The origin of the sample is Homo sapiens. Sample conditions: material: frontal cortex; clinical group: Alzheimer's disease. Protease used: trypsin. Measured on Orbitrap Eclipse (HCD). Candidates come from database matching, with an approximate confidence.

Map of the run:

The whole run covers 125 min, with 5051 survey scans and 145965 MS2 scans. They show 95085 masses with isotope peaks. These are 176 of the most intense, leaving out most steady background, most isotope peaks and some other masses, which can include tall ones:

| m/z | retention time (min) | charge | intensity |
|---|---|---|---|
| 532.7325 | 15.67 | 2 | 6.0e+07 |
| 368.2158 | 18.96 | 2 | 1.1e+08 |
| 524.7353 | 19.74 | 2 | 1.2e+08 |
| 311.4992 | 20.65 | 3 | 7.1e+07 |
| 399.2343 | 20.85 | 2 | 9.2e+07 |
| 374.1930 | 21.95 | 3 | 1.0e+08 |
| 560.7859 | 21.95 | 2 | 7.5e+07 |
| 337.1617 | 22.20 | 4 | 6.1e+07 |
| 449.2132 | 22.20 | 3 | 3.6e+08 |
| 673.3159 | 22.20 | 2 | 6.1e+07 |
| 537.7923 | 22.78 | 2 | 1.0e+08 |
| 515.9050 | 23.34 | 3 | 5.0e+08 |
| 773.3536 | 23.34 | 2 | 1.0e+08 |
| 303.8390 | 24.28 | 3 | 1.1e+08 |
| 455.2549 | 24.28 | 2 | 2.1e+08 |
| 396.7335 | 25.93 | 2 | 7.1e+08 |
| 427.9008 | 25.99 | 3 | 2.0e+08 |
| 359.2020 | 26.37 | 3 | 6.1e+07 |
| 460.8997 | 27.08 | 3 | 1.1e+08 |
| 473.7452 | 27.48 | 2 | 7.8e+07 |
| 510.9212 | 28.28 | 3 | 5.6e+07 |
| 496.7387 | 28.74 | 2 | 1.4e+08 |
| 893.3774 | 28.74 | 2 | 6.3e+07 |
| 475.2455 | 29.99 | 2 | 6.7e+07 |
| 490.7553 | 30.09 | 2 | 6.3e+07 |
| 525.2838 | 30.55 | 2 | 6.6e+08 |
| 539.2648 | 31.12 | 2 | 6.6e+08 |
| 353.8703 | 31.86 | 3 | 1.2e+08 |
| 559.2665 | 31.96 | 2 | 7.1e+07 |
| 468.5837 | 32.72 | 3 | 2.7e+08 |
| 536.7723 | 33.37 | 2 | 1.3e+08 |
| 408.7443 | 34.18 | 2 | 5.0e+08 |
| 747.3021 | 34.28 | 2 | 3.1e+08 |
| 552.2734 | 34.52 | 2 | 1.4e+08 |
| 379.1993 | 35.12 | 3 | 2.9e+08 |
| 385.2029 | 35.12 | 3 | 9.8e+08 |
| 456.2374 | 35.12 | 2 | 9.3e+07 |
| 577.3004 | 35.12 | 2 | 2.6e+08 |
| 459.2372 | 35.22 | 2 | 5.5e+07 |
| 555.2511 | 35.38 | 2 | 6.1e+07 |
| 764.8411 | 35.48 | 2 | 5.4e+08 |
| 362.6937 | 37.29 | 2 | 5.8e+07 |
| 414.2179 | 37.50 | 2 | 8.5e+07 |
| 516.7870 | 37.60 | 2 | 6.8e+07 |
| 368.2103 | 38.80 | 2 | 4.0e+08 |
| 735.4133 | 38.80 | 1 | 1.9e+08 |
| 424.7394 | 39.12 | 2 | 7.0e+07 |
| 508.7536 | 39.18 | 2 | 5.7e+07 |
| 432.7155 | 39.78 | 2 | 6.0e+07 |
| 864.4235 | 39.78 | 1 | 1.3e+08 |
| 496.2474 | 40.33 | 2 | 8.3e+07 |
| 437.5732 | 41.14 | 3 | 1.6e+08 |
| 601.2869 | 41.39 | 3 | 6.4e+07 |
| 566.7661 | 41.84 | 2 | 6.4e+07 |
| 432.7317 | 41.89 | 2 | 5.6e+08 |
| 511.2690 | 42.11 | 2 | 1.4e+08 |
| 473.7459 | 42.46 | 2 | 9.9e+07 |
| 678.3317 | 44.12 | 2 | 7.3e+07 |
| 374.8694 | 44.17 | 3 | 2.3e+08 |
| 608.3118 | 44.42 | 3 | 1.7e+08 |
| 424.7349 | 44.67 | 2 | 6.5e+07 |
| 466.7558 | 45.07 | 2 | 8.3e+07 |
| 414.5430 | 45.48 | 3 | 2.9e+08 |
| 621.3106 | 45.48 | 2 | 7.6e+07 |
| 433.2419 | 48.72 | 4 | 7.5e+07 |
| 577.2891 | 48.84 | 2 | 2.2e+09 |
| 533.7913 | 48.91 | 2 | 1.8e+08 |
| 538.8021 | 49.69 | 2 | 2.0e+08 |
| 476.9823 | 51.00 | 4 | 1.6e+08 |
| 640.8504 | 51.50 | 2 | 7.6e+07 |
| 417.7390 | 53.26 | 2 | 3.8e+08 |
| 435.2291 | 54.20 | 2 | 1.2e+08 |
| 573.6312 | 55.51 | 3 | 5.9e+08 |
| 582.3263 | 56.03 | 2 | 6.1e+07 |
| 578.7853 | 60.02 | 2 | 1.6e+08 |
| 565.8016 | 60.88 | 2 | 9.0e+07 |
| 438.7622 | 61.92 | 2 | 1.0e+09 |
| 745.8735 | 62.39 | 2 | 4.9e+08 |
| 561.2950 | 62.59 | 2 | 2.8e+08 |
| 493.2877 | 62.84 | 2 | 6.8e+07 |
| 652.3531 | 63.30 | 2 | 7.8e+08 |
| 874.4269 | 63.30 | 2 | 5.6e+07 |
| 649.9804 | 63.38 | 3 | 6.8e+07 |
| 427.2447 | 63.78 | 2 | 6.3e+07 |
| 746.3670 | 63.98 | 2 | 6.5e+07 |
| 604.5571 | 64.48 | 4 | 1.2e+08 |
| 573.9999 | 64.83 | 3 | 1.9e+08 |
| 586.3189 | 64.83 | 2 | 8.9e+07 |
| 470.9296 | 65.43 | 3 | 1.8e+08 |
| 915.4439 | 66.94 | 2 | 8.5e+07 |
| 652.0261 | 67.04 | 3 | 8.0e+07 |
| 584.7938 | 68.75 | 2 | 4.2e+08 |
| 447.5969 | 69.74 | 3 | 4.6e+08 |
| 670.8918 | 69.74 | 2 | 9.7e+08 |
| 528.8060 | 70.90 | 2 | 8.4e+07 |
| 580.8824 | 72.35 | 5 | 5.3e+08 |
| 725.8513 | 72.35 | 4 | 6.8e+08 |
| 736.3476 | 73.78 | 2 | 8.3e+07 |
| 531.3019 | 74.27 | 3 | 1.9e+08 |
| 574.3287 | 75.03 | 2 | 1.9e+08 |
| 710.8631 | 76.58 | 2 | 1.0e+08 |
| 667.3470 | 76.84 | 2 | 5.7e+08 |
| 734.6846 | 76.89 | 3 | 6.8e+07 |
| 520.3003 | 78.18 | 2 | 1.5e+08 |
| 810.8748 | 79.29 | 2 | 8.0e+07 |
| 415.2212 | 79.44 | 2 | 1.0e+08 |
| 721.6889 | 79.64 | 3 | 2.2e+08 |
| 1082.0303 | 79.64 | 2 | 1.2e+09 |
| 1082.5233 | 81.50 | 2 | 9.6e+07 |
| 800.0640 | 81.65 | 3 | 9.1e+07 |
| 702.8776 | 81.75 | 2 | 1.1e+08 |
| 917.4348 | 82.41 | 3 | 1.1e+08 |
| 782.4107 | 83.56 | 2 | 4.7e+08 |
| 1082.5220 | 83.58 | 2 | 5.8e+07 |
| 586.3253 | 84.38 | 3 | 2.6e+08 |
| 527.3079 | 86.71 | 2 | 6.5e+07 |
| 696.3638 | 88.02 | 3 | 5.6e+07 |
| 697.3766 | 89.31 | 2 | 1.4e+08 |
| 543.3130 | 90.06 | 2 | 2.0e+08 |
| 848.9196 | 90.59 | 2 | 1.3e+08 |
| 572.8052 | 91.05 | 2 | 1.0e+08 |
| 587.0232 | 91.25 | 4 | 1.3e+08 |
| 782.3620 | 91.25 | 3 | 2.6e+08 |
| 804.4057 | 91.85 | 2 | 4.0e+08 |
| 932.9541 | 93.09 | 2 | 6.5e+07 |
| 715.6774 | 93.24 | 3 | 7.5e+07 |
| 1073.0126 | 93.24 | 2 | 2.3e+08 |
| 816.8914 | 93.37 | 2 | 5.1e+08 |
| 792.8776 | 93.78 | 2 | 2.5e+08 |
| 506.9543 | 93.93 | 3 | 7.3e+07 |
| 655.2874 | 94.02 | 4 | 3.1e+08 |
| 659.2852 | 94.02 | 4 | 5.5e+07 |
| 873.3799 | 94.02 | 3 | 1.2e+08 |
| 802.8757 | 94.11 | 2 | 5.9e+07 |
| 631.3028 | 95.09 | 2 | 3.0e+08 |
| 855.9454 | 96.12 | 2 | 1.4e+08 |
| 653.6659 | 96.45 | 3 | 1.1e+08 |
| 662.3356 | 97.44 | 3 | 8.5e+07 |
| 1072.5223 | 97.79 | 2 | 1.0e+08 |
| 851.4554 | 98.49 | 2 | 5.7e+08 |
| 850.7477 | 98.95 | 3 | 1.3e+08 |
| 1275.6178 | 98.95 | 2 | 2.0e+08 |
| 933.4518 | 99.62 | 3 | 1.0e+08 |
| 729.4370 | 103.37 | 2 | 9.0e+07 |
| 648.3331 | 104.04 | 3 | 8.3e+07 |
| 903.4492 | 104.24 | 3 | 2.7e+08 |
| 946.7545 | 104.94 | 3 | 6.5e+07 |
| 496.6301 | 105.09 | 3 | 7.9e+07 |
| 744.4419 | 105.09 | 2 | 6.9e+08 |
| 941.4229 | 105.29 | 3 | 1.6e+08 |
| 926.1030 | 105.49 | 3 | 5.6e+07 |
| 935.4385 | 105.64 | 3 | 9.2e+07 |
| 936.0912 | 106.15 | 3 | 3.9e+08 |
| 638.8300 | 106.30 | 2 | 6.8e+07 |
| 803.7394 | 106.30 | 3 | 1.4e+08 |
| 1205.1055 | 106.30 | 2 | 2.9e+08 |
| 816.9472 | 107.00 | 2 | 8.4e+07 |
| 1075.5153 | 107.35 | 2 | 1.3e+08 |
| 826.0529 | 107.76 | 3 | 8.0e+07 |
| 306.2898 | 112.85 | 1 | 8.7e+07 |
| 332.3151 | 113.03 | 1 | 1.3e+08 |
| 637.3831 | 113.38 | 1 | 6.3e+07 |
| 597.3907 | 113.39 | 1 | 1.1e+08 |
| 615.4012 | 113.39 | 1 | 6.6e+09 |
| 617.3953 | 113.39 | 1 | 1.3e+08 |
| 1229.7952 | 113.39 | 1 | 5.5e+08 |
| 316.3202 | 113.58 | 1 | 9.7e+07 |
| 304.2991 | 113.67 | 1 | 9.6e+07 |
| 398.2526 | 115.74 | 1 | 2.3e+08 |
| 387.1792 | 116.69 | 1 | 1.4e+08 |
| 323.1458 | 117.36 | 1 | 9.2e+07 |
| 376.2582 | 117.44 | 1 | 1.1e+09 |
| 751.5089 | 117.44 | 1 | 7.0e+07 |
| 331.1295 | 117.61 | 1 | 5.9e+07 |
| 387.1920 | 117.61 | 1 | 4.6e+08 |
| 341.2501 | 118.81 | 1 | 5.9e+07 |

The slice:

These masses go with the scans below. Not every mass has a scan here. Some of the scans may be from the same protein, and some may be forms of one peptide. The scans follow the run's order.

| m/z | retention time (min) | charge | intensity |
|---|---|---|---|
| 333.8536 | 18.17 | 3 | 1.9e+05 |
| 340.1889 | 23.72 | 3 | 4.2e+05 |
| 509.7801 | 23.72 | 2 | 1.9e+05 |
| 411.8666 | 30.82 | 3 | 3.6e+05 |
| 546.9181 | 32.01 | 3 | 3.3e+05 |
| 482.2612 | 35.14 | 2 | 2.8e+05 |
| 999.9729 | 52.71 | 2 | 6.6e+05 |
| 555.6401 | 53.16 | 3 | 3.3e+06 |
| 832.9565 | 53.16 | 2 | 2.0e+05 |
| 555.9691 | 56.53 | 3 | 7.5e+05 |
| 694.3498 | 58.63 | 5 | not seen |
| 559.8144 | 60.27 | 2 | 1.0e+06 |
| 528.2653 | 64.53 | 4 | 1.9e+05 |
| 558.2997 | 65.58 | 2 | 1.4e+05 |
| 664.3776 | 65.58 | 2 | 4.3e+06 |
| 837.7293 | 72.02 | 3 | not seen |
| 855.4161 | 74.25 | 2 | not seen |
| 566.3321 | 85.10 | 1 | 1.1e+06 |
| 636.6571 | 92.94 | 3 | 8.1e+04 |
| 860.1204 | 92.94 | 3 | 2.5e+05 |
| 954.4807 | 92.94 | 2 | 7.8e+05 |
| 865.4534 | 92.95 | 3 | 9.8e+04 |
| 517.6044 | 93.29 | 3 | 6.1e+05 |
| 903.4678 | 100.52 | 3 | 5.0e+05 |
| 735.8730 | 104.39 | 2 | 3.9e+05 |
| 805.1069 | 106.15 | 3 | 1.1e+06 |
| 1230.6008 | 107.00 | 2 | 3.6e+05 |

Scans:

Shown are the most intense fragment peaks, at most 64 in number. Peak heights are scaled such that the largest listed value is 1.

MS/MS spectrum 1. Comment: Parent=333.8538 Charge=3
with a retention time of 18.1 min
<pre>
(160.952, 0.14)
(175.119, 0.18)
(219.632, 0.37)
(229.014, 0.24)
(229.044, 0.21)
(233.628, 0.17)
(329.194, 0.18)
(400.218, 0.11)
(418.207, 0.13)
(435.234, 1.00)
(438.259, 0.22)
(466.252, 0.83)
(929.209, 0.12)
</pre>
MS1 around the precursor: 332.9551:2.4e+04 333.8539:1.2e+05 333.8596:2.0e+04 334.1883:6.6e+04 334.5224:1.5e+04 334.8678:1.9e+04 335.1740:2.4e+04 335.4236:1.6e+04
Sequences that fit:
1. RATHVPYR	99%
Fragment annotation: y(3) = 435.234; b(4) = 466.252; a(4) = 438.259; b(3) = 329.194; y(1) = 175.119; b(4)++ = 233.628; y(3)-NH3 = 418.207

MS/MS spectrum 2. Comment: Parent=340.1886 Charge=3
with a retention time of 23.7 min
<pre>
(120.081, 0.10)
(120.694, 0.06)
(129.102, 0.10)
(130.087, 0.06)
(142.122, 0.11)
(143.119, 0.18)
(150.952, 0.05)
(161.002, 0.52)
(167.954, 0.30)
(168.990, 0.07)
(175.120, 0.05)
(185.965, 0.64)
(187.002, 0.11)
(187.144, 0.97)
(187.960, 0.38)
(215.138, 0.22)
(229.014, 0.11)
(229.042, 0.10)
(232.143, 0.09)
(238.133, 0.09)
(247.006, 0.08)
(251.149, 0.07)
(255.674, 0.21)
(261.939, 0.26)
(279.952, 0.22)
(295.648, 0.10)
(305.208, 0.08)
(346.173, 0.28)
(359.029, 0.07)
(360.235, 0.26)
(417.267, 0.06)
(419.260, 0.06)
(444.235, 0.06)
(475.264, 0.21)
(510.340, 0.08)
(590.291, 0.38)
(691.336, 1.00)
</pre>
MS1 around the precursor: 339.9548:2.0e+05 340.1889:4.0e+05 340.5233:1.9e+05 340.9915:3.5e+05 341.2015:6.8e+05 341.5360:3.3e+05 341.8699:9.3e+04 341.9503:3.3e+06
Sequences that fit:
1. LTLTDAQTR	98%
Fragment annotation: y(6) = 691.336; a(2) = 187.144; y(5) = 590.291; y(6)++ = 346.173; b(2) = 215.138; y(4) = 475.264; y(5)++ = 295.648; y(4)++ = 238.133; y(8)-H2O++ = 444.235; y(1) = 175.120

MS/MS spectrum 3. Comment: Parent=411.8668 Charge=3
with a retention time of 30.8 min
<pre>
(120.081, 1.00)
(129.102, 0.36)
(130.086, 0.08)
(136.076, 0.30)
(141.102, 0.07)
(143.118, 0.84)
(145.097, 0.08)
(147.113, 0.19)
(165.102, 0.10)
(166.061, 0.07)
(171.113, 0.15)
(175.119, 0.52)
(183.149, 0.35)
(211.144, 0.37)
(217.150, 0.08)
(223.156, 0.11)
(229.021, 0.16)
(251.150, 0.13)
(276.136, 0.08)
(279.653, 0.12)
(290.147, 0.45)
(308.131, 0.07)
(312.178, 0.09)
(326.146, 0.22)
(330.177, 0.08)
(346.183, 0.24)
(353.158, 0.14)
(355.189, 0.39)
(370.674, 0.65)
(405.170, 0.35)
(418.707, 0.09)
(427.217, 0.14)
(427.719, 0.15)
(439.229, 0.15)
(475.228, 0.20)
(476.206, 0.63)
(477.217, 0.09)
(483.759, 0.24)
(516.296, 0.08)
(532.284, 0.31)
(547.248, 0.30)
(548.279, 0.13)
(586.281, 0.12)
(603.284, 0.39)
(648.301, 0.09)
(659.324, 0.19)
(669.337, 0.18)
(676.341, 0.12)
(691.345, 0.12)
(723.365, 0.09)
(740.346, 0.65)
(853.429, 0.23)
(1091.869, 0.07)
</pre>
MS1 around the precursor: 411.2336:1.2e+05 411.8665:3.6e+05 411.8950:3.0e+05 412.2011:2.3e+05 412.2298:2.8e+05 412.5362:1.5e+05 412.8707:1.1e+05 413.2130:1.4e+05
Sequences that fit:
1. STHIFTAADDR	99%
Fragment annotation: F immonium = 120.081; y(4) = 476.206; y(1) = 175.119; y(2) = 290.147; y(3) = 405.170; y(5) = 547.248; b(3) = 326.146; b(6)-H2O = 669.337; b(4) = 439.229; y(6) = 648.301; b(3)-H2O = 308.131

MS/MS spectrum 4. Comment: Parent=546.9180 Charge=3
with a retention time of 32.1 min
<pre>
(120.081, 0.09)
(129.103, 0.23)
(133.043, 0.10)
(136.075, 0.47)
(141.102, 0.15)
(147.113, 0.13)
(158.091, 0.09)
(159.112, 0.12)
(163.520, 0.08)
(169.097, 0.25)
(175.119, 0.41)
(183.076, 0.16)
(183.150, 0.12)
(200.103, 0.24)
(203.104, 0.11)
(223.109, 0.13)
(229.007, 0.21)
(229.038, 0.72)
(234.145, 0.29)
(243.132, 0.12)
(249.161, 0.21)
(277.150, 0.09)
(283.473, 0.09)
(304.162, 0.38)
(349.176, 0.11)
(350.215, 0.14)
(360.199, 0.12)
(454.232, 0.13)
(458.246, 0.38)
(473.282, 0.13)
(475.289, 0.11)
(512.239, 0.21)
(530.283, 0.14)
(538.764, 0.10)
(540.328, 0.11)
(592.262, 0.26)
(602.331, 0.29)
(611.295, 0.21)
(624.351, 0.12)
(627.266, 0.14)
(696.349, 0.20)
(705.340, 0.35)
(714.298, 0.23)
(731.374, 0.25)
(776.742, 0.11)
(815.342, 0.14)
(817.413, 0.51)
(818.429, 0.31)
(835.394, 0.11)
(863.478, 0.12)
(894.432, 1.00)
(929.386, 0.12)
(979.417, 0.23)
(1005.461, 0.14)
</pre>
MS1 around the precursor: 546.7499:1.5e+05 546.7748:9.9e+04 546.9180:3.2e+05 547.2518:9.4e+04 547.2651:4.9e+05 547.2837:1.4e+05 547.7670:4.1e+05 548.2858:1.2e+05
Sequences that fit:
1. VIHTC(+57.02)VNTSDYDSK	99%
Fragment annotation: Y immonium = 136.075; y(2) = 234.145; y(1)-H2O = 129.103; y(6) = 714.298; b(5) = 611.295; y(4) = 512.239; b(3) = 350.215; y(5) = 627.266; y(7) = 815.342; b(8)-H2O++ = 454.232; y(1) = 147.113; y(8) = 929.386; y(3) = 349.176; C(cam) immonium = 133.043

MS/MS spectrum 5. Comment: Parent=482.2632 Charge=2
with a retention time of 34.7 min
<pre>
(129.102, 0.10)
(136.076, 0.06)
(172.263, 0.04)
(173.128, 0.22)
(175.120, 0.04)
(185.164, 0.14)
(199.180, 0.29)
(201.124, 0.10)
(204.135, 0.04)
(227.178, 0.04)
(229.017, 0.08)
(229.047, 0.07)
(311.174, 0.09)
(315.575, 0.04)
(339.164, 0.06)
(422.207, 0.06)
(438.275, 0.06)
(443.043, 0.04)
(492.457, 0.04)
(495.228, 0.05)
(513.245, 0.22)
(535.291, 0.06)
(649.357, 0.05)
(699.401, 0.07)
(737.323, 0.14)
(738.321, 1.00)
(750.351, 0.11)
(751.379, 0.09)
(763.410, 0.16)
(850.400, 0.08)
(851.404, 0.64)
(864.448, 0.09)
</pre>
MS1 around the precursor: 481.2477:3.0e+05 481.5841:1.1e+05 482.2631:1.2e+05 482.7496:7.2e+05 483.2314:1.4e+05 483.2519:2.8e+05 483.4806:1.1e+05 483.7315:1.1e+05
Sequences that fit:
1. VTDIIM(+15.99)QK	75%
2. another sequence or form	25%
Fragment annotation: a(2) = 173.128; y(6) = 763.410; y(1)-H2O = 129.102; b(2) = 201.124; y(7) = 864.448; y(6)-CH4SO = 699.401; y(4) = 535.291; y(3) = 422.207

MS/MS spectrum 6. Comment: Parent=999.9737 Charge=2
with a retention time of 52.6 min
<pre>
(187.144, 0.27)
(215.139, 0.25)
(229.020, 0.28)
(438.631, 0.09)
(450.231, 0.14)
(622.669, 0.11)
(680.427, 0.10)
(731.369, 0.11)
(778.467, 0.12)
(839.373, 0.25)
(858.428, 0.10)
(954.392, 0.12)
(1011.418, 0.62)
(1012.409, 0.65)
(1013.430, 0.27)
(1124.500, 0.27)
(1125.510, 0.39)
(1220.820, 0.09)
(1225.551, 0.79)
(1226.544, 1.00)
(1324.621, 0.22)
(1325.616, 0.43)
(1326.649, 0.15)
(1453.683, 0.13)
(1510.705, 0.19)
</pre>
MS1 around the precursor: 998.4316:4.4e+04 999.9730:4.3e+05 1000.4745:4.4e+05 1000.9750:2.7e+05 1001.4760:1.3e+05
Sequences that fit:
1. TLTSSGQVTLGDAC(+57.02)SASTSR	90%
Fragment annotation: y(12) M+1 = 1226.544; y(12) = 1225.551; y(10) = 1011.418; a(2) = 187.144; y(11) = 1124.500; y(8) = 839.373; b(2) = 215.139; y(13) = 1324.621; y(4) = 450.231; y(9) = 954.392; b(9)-NH3 = 858.428

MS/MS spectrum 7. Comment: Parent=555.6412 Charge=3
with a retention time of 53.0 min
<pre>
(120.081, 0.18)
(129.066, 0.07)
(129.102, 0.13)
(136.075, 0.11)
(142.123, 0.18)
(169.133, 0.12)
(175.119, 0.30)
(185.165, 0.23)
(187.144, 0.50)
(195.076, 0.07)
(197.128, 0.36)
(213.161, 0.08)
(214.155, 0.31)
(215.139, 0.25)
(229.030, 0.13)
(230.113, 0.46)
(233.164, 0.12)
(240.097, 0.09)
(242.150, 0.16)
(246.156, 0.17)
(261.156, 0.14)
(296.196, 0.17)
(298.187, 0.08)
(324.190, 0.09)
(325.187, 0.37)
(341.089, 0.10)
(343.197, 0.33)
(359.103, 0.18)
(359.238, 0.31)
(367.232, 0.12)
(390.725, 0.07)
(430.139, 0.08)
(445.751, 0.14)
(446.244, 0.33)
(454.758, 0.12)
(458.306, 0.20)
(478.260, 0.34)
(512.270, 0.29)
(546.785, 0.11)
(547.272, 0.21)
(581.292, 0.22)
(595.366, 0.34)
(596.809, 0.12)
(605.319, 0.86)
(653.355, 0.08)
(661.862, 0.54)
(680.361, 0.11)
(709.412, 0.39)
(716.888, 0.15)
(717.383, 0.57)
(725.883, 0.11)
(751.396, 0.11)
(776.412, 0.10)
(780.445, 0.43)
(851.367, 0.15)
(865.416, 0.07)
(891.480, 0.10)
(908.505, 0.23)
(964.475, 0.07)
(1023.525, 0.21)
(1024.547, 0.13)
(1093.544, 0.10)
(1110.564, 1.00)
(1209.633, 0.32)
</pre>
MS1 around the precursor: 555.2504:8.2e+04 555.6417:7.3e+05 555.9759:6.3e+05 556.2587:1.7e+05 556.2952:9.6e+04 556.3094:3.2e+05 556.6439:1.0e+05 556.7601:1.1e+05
Sequences that fit:
1. ITQLVSDQANHVLAR	99%
Fragment annotation: y(10) = 1110.564; y(11)++ = 605.319; y(13)-NH3++ = 717.383; y(12)++ = 661.862; a(2) = 187.144; int. TQ = 230.113; y(7) = 780.445; y(6) = 709.412; b(3)-H2O = 325.187; b(2)-H2O = 197.128; y(5) = 595.366; y(8)-NH3++ = 446.244; b(3) = 343.197; y(11) = 1209.633; int. QL-CO = 214.155; y(3) = 359.238; y(1) = 175.119; y(9)++ = 512.270; b(2) = 215.139; int. LV-CO = 185.165; y(8) = 908.505; y(10)-NH3++ = 547.272; y(9) = 1023.525; y(4) = 458.306; y(2) = 246.156; int. QL = 242.150; y(13)-H2O++ = 716.888; y(11)-NH3++ = 596.809; y(8)++ = 454.758; y(10)-H2O++ = 546.785; y(13)++ = 725.883; y(14)++ = 776.412; y(10)-NH3 = 1093.544; y(8)-NH3 = 891.480; y(5)++ = 298.187; y(12)-NH3++ = 653.355; int. LV = 213.161; y(7)++ = 390.725

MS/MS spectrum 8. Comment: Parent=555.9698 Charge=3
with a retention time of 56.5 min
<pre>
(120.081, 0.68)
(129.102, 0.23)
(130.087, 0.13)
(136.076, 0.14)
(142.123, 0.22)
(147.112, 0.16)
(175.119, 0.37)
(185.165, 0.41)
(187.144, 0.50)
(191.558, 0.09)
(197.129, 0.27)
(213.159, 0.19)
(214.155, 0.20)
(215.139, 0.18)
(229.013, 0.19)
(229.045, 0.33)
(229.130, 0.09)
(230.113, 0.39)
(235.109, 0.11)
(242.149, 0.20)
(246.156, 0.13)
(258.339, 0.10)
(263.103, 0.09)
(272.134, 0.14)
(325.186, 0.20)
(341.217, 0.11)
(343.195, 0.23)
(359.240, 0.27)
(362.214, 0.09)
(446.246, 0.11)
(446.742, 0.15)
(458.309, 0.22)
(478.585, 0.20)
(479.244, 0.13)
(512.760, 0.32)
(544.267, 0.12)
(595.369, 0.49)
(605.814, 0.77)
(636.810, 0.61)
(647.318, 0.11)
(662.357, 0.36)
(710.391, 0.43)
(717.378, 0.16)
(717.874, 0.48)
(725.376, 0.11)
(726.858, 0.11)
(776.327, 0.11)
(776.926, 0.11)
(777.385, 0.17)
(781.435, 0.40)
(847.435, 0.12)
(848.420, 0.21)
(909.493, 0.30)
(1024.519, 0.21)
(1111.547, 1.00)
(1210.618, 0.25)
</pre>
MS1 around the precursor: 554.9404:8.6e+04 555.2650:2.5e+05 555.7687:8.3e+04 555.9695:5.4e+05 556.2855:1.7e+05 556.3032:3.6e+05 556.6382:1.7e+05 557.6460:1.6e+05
Against scan 7, this peptide measures about 0.99 Da heavier. Recurring here: scan 7's b(2), b(3), y(1), y(2), y(3), y(4) and y(5). Shifted by that mass, divided by the ion's charge: scan 7's y(6) to 710.391, y(7) to 781.435, y(8) to 909.493, y(9) to 1024.519, y(9)++ to 512.760.
Sequences that fit:
1. ITQLVSDQAN(+0.98)HVLAR	99%
Fragment annotation: y(10) = 1111.547; y(11)++ = 605.814; a(2) = 187.144; y(5) = 595.369; y(13)-NH3++ = 717.874; y(6) = 710.391; int. LV-CO = 185.165; y(7) = 781.435; int. TQ = 230.113; y(1) = 175.119; y(12)++ = 662.357; y(9)++ = 512.760; y(8) = 909.493; y(3) = 359.240; b(2)-H2O = 197.129; y(11) = 1210.618; b(3) = 343.195; y(4) = 458.309; y(9) = 1024.519; b(3)-H2O = 325.186; int. QL-CO = 214.155; int. QL = 242.149; int. LV = 213.159; b(2) = 215.139; y(13)-H2O++ = 717.378; y(8)-NH3++ = 446.742; y(2) = 246.156; int. QLV = 341.217; y(2)-NH3 = 229.130

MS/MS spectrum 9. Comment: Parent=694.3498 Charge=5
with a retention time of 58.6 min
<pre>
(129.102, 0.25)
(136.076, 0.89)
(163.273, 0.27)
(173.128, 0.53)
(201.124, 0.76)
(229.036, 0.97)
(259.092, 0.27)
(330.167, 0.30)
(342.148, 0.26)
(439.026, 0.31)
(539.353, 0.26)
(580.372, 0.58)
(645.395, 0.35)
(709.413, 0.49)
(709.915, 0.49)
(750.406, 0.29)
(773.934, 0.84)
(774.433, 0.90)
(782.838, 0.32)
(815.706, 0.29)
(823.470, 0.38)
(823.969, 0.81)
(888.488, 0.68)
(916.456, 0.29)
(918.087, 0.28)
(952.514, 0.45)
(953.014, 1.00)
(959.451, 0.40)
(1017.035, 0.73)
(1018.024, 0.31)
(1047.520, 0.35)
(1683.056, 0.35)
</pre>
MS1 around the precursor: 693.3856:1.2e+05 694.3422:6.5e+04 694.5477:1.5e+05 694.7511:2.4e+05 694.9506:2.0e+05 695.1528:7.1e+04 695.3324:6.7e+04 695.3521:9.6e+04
Sequences that fit:
1. VTEGTIREEQEYEEEVEEEPRPAAKPPVVK	90%
Fragment annotation: y(17)++ M+1 = 953.014; y(14)++ M+1 = 774.433; Y immonium = 136.076; y(14)++ = 773.934; b(2) = 201.124; y(18)++ = 1017.035; y(11)++ = 580.372; y(3)++ = 173.128; y(13)++ M+1 = 709.915; y(13)++ = 709.413; y(17)++ = 952.514; y(15)++ = 823.470; b(3) = 330.167; y(5) = 539.353; y(1)-H2O = 129.102

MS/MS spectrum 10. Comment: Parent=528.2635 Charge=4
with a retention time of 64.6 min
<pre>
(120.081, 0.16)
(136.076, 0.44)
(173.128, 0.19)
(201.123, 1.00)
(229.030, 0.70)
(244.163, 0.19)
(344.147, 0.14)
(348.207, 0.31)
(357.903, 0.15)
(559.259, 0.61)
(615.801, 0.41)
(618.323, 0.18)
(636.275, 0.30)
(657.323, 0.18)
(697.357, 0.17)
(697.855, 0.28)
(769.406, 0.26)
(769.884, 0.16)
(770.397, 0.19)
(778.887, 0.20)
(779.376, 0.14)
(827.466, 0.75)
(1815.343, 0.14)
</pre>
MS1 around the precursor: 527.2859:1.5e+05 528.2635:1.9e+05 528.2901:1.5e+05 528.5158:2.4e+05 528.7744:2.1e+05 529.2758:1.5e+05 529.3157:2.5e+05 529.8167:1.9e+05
Sequences that fit:
1. IDDPIYGTYYVDHINRR	90%
Fragment annotation: a(2) = 201.123; Y immonium = 136.076; y(5)++ = 348.207; y(11)++ M+1 = 697.855; y(12)++ = 778.887; y(9)++ = 618.323; y(11)++ = 697.357; y(12)-H2O++ = 769.884; b(3) = 344.147

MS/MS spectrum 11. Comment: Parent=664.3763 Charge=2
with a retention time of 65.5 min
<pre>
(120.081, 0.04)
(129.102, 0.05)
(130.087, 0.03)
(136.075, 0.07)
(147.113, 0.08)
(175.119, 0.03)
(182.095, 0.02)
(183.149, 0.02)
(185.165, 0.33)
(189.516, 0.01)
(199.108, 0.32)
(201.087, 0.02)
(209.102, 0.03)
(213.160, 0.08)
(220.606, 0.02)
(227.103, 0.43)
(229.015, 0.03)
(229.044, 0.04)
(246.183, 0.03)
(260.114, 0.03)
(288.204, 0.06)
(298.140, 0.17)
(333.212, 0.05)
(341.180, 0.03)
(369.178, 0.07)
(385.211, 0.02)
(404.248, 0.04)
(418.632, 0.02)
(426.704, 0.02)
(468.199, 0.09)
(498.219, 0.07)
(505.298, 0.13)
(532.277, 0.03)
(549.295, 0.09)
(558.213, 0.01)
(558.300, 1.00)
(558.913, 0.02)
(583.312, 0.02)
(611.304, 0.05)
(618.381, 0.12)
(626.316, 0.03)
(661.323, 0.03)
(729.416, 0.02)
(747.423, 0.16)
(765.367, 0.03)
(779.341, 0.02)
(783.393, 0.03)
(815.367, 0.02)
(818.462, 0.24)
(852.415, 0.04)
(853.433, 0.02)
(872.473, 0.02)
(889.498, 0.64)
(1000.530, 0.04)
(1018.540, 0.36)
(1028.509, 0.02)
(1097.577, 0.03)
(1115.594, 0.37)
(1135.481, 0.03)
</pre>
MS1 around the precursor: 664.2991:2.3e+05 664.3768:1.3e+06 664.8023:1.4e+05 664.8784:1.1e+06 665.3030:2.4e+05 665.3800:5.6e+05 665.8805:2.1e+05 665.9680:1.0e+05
Sequences that fit:
1. LVPEAAEITASVK	99%
Fragment annotation: y(11)++ = 558.300; y(9) = 889.498; int. PE = 227.103; y(11) = 1115.594; y(10) = 1018.540; a(2) = 185.165; int. PE-CO = 199.108; y(8) = 818.462; int. PEA = 298.140; y(7) = 747.423; y(5) = 505.298; y(6) = 618.381; y(11)-H2O++ = 549.295; b(2) = 213.160; y(1) = 147.113; int. PEAAE = 498.219; int. PEAA = 369.178; int. PEAAEI = 611.304; y(3) = 333.212; y(1)-H2O = 129.102; y(10)-H2O = 1000.530; y(4) = 404.248; y(2) = 246.183; y(1)-NH3 = 130.087; y(11)-H2O = 1097.577; int. EA = 201.087; y(7)-H2O = 729.416; y(9)-NH3 = 872.473; int. AAEI = 385.211

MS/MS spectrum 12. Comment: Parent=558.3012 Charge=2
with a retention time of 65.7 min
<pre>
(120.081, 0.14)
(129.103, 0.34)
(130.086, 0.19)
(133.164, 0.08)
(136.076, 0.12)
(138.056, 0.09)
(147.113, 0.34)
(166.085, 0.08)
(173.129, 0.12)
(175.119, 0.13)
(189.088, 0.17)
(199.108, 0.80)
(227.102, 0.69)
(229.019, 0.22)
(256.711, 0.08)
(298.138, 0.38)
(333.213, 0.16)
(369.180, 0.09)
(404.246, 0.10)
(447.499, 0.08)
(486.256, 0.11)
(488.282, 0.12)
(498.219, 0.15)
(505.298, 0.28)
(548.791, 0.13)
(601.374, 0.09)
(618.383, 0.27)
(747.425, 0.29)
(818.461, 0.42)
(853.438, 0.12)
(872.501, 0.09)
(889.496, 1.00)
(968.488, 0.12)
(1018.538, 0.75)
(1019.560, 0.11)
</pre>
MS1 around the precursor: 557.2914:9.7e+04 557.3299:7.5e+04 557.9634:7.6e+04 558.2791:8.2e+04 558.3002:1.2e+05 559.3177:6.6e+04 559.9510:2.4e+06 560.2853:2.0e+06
Compared with scan 11, this peptide measures about 212.15 Da lighter. The two peak together, so the shorter may have broken off the longer in the ion source. The peaks in common include scan 11's y(3), y(4), y(5), y(6), y(7), y(8), y(9) and y(10).
Sequences that fit:
1. PEAAEITASVK	99%
Fragment annotation: y(9) = 889.496; a(2) = 199.108; y(10) = 1018.538; b(2) = 227.102; y(8) = 818.461; b(3) = 298.138; y(1)-H2O = 129.103; y(1) = 147.113; y(7) = 747.425; y(5) = 505.298; y(6) = 618.383; y(1)-NH3 = 130.086; y(3) = 333.213; b(5) = 498.219; y(4) = 404.246; b(4) = 369.180

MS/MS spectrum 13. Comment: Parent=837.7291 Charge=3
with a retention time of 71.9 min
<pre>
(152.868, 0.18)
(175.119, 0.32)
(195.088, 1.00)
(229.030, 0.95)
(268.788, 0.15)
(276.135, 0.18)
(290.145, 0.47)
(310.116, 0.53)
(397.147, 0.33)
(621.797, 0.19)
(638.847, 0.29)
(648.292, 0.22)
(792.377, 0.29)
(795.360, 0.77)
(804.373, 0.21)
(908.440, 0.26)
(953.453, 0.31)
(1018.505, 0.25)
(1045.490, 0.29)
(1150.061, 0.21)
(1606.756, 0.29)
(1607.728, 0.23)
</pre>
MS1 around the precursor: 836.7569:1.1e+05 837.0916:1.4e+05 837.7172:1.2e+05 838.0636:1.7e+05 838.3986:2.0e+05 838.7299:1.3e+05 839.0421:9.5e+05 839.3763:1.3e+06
Compared with scan 3, this peptide measures about 1277.59 Da heavier. The peaks in common include scan 3's y(1), y(2) and y(6).
Sequences that fit:
1. GHDSPINAIC(+57.02)VNSTHIFTAADDR	99%
Fragment annotation: b(2) = 195.088; y(7) = 795.360; b(3) = 310.116; y(2) = 290.145; b(4) = 397.147; y(1) = 175.119; y(14) = 1606.756; b(8) = 792.377; y(9) = 1045.490; y(8) = 908.440; b(19)++ = 1018.505; y(6) = 648.292; y(21)-H2O++ = 1150.061

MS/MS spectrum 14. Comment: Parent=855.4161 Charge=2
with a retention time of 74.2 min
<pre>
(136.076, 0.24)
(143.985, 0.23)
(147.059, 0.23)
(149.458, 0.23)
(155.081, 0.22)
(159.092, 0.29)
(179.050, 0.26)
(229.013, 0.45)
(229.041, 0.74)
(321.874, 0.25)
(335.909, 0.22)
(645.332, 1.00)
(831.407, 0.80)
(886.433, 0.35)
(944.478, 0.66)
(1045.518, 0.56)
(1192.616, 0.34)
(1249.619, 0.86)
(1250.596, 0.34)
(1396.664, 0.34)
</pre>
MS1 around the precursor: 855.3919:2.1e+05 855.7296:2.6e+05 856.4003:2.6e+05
Sequences that fit:
1. GAQGFGFTIADSPTGQR	90%
Fragment annotation: y(6) = 645.332; y(12) = 1249.619; y(8) = 831.407; y(9) = 944.478; y(10) = 1045.518; y(13) = 1396.664; y(11) = 1192.616

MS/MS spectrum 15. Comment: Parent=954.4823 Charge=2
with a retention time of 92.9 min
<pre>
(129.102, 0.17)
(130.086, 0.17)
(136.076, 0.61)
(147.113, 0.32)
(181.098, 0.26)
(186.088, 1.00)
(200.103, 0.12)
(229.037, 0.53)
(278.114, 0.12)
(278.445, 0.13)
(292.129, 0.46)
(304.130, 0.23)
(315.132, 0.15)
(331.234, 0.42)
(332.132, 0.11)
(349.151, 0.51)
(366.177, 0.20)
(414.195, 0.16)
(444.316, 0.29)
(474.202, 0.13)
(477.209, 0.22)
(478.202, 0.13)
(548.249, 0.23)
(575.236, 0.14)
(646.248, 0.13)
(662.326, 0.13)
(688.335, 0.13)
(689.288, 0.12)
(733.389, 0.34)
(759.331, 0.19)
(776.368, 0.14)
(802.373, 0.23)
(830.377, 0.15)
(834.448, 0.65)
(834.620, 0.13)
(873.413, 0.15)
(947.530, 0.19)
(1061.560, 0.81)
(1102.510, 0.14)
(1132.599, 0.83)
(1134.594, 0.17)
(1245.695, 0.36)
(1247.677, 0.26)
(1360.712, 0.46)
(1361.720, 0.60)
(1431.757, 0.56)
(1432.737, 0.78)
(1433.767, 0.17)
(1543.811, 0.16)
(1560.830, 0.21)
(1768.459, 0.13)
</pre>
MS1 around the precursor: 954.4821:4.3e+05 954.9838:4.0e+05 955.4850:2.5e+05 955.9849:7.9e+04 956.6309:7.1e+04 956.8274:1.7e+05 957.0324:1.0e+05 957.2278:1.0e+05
Sequences that fit:
1. ANYQADLANITC(+57.02)EIAIK	99%
Fragment annotation: b(2) = 186.088; y(10) = 1132.599; y(9) = 1061.560; y(7) = 834.448; Y immonium = 136.076; y(12) M+1 = 1361.720; y(13) = 1431.757; b(3) = 349.151; int. YQ = 292.129; y(12) = 1360.712; y(3) = 331.234; y(11) = 1245.695; y(6) = 733.389; y(1) = 147.113; y(4) = 444.316; b(5) = 548.249; b(4) = 477.209; b(7)-NH3 = 759.331; y(8) = 947.530; y(1)-H2O = 129.102; y(1)-NH3 = 130.086; int. DLAN = 414.195; b(8)-NH3 = 830.377; int. QAD = 315.132; b(7) = 776.368; int. C(+57.02)EIA = 474.202; b(6)-NH3 = 646.248; int. QA = 200.103; int. NY = 278.114

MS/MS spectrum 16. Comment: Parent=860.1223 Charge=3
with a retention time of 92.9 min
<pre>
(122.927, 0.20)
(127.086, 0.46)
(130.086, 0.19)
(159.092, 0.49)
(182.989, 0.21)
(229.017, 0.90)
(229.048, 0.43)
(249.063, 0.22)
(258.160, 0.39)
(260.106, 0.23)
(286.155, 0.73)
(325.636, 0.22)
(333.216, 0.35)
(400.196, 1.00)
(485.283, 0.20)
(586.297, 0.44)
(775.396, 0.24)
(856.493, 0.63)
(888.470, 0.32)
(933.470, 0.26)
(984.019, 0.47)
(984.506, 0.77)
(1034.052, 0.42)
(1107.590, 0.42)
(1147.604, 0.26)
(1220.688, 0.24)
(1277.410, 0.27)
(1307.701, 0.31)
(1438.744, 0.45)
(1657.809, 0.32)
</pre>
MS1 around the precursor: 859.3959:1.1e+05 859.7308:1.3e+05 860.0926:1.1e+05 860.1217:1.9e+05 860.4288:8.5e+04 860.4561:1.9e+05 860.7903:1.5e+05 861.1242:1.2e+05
Sequences that fit:
1. VWNLVTGQEIMSLGGHPNNVVSVK	90%
Fragment annotation: b(3) = 400.196; b(2) = 286.155; y(8) = 856.493; W immonium = 159.092; y(19)++ = 984.019; y(14) = 1438.744; y(11) = 1107.590; a(2) = 258.160; y(3) = 333.216; y(13) = 1307.701; y(18)++ = 933.470; y(12) = 1220.688; y(1)-NH3 = 130.086

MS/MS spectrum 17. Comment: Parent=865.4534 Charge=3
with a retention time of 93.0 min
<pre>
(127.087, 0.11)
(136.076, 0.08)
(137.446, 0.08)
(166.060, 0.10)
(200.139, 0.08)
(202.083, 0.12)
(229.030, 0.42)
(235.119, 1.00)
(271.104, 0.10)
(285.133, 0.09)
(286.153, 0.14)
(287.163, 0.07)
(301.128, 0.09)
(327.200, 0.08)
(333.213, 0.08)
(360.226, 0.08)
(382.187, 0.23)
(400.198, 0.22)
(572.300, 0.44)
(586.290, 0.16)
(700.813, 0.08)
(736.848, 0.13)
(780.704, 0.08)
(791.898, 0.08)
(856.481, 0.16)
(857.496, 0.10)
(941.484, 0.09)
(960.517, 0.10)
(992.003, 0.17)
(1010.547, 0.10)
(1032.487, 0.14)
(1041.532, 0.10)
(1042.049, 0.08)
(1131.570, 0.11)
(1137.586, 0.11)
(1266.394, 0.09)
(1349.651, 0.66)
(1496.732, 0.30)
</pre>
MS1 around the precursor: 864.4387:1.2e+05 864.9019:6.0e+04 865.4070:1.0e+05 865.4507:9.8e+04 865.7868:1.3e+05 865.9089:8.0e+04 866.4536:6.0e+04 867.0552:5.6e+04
Relative to scan 16, the neutral mass is about 15.99 Da heavier. Shared peaks include scan 16's b(2), b(3), y(3) and y(8). Moved by the same mass, divided by the ion's charge: scan 16's y(18)++ to 941.484, y(19)++ to 992.003.
Sequences that fit:
1. VWNLVTGQEIM(+15.99)SLGGHPNNVVSVK	90%
Fragment annotation: b(3)-H2O = 382.187; b(3) = 400.198; y(19)++ = 992.003; y(8) = 856.481; b(19)++ = 1032.487; b(2) = 286.153; b(21)++ = 1131.570; y(20)++ = 1041.532; y(18)++ = 941.484; y(3) = 333.213

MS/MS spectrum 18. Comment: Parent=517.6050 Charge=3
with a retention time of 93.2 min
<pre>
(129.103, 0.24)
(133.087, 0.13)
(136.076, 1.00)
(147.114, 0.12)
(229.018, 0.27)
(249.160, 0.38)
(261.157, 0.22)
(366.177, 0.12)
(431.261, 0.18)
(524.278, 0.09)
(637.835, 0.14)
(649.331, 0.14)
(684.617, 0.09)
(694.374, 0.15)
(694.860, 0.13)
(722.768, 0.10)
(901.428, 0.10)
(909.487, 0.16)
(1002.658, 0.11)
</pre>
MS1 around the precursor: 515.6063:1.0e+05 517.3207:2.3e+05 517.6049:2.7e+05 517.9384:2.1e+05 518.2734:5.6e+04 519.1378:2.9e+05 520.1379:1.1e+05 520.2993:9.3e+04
Sequences that fit:
1. YLLDHFLSMGINK	99%
Fragment annotation: Y immonium = 136.076; a(2) = 249.160; y(1)-H2O = 129.103; y(2) = 261.157; y(4) = 431.261; y(8) = 909.487; y(12)++ = 694.374; y(6) = 649.331; y(11)++ = 637.835; y(1) = 147.114; int. LDH = 366.177

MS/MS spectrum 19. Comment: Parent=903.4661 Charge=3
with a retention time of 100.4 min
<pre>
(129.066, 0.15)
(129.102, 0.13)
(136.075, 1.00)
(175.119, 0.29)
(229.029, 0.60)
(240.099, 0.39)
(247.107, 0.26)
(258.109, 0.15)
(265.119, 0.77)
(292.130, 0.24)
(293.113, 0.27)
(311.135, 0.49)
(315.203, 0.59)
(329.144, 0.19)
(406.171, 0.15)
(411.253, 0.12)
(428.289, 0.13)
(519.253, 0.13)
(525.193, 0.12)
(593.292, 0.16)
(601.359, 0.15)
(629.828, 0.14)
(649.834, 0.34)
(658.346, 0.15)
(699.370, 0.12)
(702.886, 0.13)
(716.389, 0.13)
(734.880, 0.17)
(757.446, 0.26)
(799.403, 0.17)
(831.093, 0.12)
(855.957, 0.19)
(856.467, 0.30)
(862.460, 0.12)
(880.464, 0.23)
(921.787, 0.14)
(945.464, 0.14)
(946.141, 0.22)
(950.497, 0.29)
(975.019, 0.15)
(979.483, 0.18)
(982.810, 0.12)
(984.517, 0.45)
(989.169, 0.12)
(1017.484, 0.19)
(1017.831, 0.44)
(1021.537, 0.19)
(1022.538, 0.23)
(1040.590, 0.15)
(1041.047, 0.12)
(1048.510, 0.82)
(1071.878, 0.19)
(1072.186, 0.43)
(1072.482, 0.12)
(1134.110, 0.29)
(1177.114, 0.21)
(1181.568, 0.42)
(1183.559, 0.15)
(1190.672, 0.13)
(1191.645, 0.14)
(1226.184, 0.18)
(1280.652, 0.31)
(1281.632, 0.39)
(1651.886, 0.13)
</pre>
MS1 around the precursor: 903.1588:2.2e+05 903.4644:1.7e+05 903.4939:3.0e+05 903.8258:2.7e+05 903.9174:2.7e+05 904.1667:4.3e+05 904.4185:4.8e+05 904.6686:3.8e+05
Sequences that fit:
1. YQNLKPIGSGAQGIVC(+57.02)AAYDAILER isolated at M+1	40%
2. YQNLKPIGSGAQ(+0.98)GIVC(+57.02)AAYDAILER	35%
3. YQN(+0.98)LKPIGSGAQGIVC(+57.02)AAYDAILER	5%
4. another sequence or form	20%
Fragment annotation for the first candidate: Y immonium = 136.075; b(9)-NH3 = 984.517; y(10) = 1181.568; y(11) = 1280.652; y(1) = 175.119; y(8) = 950.497; b(2) = 292.130; y(9) M+1 = 1022.538; y(9) = 1021.537; b(3) = 406.171; y(5) = 601.359; y(6) = 716.389; b(4) = 519.253; y(6)-NH3 = 699.370

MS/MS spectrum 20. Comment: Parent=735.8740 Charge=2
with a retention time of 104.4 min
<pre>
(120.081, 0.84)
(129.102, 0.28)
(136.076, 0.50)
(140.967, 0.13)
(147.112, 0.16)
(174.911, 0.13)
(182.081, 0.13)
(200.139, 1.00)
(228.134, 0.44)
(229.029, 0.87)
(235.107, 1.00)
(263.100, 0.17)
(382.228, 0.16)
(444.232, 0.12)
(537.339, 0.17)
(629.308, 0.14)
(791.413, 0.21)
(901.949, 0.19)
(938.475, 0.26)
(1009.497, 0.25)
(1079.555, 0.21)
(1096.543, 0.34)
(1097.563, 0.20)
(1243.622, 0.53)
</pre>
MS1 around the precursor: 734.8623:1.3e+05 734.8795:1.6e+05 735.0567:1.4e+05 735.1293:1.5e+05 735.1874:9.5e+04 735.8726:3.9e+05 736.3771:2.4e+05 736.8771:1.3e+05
Sequences that fit:
1. NIFSAFGNILSC(+57.02)K	99%
Fragment annotation: a(2) = 200.139; int. FS = 235.107; F immonium = 120.081; y(11) = 1243.622; b(2) = 228.134; y(10) = 1096.543; y(1)-H2O = 129.102; y(8) = 938.475; y(7) = 791.413; y(1) = 147.112

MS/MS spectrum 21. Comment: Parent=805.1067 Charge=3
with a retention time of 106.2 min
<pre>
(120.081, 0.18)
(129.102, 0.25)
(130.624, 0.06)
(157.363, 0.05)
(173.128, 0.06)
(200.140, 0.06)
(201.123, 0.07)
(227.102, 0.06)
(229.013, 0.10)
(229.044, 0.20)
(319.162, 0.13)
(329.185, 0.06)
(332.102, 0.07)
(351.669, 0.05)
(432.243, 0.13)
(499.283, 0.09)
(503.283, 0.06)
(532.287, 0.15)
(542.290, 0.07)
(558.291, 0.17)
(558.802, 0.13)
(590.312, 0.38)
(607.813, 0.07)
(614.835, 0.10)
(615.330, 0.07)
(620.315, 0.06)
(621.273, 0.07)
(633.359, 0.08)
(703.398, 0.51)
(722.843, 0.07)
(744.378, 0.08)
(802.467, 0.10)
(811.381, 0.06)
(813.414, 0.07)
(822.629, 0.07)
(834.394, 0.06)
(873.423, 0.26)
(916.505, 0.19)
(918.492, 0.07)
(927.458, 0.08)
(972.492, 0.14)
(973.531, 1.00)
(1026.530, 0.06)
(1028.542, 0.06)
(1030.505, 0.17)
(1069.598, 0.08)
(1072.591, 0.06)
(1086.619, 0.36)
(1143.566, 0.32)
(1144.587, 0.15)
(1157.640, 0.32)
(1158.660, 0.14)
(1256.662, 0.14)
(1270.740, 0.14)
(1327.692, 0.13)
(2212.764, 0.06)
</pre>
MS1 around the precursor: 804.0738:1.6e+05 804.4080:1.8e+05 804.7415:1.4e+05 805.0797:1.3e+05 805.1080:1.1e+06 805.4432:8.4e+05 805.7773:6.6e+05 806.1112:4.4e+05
Sequences that fit:
1. AKEGISINC(+57.02)GLLALGNVISALGDK	99%
Fragment annotation: y(10) = 973.531; y(7) = 703.398; y(6) = 590.312; y(11) = 1086.619; y(12) = 1157.640; b(11) = 1143.566; y(1)-H2O = 129.102; y(9) = 916.505; b(10) = 1030.505; y(13) = 1270.740; b(12) = 1256.662; y(3) = 319.162; y(4) = 432.243; b(13) = 1327.692; y(8) = 802.467; b(5) = 499.283; y(11)-NH3 = 1069.598; int. IS = 201.123; int. NC(+57.02)G = 332.102; b(12)-NH3++ = 620.315; b(3) = 329.185; b(2) = 200.140; int. IS-CO = 173.128; y(5) = 503.283

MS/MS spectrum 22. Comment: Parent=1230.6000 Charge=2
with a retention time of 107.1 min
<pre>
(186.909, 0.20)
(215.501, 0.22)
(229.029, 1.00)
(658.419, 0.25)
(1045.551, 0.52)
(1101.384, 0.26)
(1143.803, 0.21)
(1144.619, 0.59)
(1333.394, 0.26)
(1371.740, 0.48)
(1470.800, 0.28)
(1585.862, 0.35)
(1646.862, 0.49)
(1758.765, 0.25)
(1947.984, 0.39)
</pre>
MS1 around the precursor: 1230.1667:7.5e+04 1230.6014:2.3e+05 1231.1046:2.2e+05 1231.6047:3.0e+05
Sequences that fit:
1. TYTM(+15.99)GTGFDVNIVEEELGIISR	90%
Fragment annotation: y(10) = 1144.619; y(9) = 1045.551; y(12) = 1371.740; y(18) = 1947.984; y(14) = 1585.862; y(13) = 1470.800; y(6) = 658.419

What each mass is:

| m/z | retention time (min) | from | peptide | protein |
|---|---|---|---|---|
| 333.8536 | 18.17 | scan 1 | RATHVPYR | KIF21A |
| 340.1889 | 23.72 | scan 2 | LTLTDAQTR | PKP4 |
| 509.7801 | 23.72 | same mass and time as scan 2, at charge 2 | LTLTDAQTR | PKP4 |
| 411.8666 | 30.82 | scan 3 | STHIFTAADDR | KIF21A |
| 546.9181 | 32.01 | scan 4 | VIHTC(+57.02)VNTSDYDSK | PKP4 |
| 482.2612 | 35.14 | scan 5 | VTDIIM(+15.99)QK (uncertain) | KIF21A, if the peptide is right |
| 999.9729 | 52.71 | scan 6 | TLTSSGQVTLGDAC(+57.02)SASTSR | KIF21A |
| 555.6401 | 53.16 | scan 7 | ITQLVSDQANHVLAR | KIF21A |
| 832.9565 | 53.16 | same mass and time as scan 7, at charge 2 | ITQLVSDQANHVLAR | KIF21A |
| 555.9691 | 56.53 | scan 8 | ITQLVSDQAN(+0.98)HVLAR | KIF21A |
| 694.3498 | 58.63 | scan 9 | VTEGTIREEQEYEEEVEEEPRPAAKPPVVK | a variant or close relative of EPB41L2 |
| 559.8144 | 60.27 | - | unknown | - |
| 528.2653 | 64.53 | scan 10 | IDDPIYGTYYVDHINRR | MAGI2 |
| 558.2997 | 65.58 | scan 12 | PEAAEITASVK | RUFY3 |
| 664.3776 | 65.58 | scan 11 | LVPEAAEITASVK | RUFY3 |
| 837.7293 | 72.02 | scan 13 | GHDSPINAIC(+57.02)VNSTHIFTAADDR | KIF21A |
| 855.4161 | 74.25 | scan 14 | GAQGFGFTIADSPTGQR | MAGI2 |
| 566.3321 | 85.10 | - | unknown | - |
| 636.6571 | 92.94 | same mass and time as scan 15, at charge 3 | ANYQADLANITC(+57.02)EIAIK | KIF21A |
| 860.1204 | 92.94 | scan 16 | VWNLVTGQEIMSLGGHPNNVVSVK | KIF21A |
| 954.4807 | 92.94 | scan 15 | ANYQADLANITC(+57.02)EIAIK | KIF21A |
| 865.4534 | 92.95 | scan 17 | VWNLVTGQEIM(+15.99)SLGGHPNNVVSVK | KIF21A |
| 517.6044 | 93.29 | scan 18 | YLLDHFLSMGINK | KIF21A |
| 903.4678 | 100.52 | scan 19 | YQNLKPIGSGAQGIVC(+57.02)AAYDAILER isolated at M+1 (only a guess) | MAPK8, if the peptide is right |
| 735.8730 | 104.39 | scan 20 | NIFSAFGNILSC(+57.02)K | PABPC1L2A |
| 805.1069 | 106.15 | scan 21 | AKEGISINC(+57.02)GLLALGNVISALGDK | KIF21A |
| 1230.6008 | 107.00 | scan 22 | TYTM(+15.99)GTGFDVNIVEEELGIISR | KIF21A |

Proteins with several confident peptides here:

- Scans 1, 3, 6, 7, 8, 13, 15, 16, 17, 18, 21 and 22: 10 peptides of Kinesin-like protein KIF21A (KIF21A, Q7Z4S6). These scans cover residues 95-116, 291-314, 317-324, 453-467, 641-657, 1039-1051, 1371-1394, 1424-1443 and 1624-1646 of its 1674 residues. Scan 5 may belong here too.
- Scans 2 and 4: 2 peptides of Plakophilin-4 (PKP4, Q99569). These scans cover residues 316-324 and 724-737 of its 1192 residues.
- Scans 10 and 14: 2 peptides of Membrane-associated guanylate kinase, WW and PDZ domain-containing protein 2 (MAGI2, Q86UL8). These scans cover residues 357-373 and 611-627 of its 1455 residues.
- Scans 11 and 12: 2 peptides of Protein RUFY3 (RUFY3, Q7L099). These scans cover residues 139-151 of its 469 residues.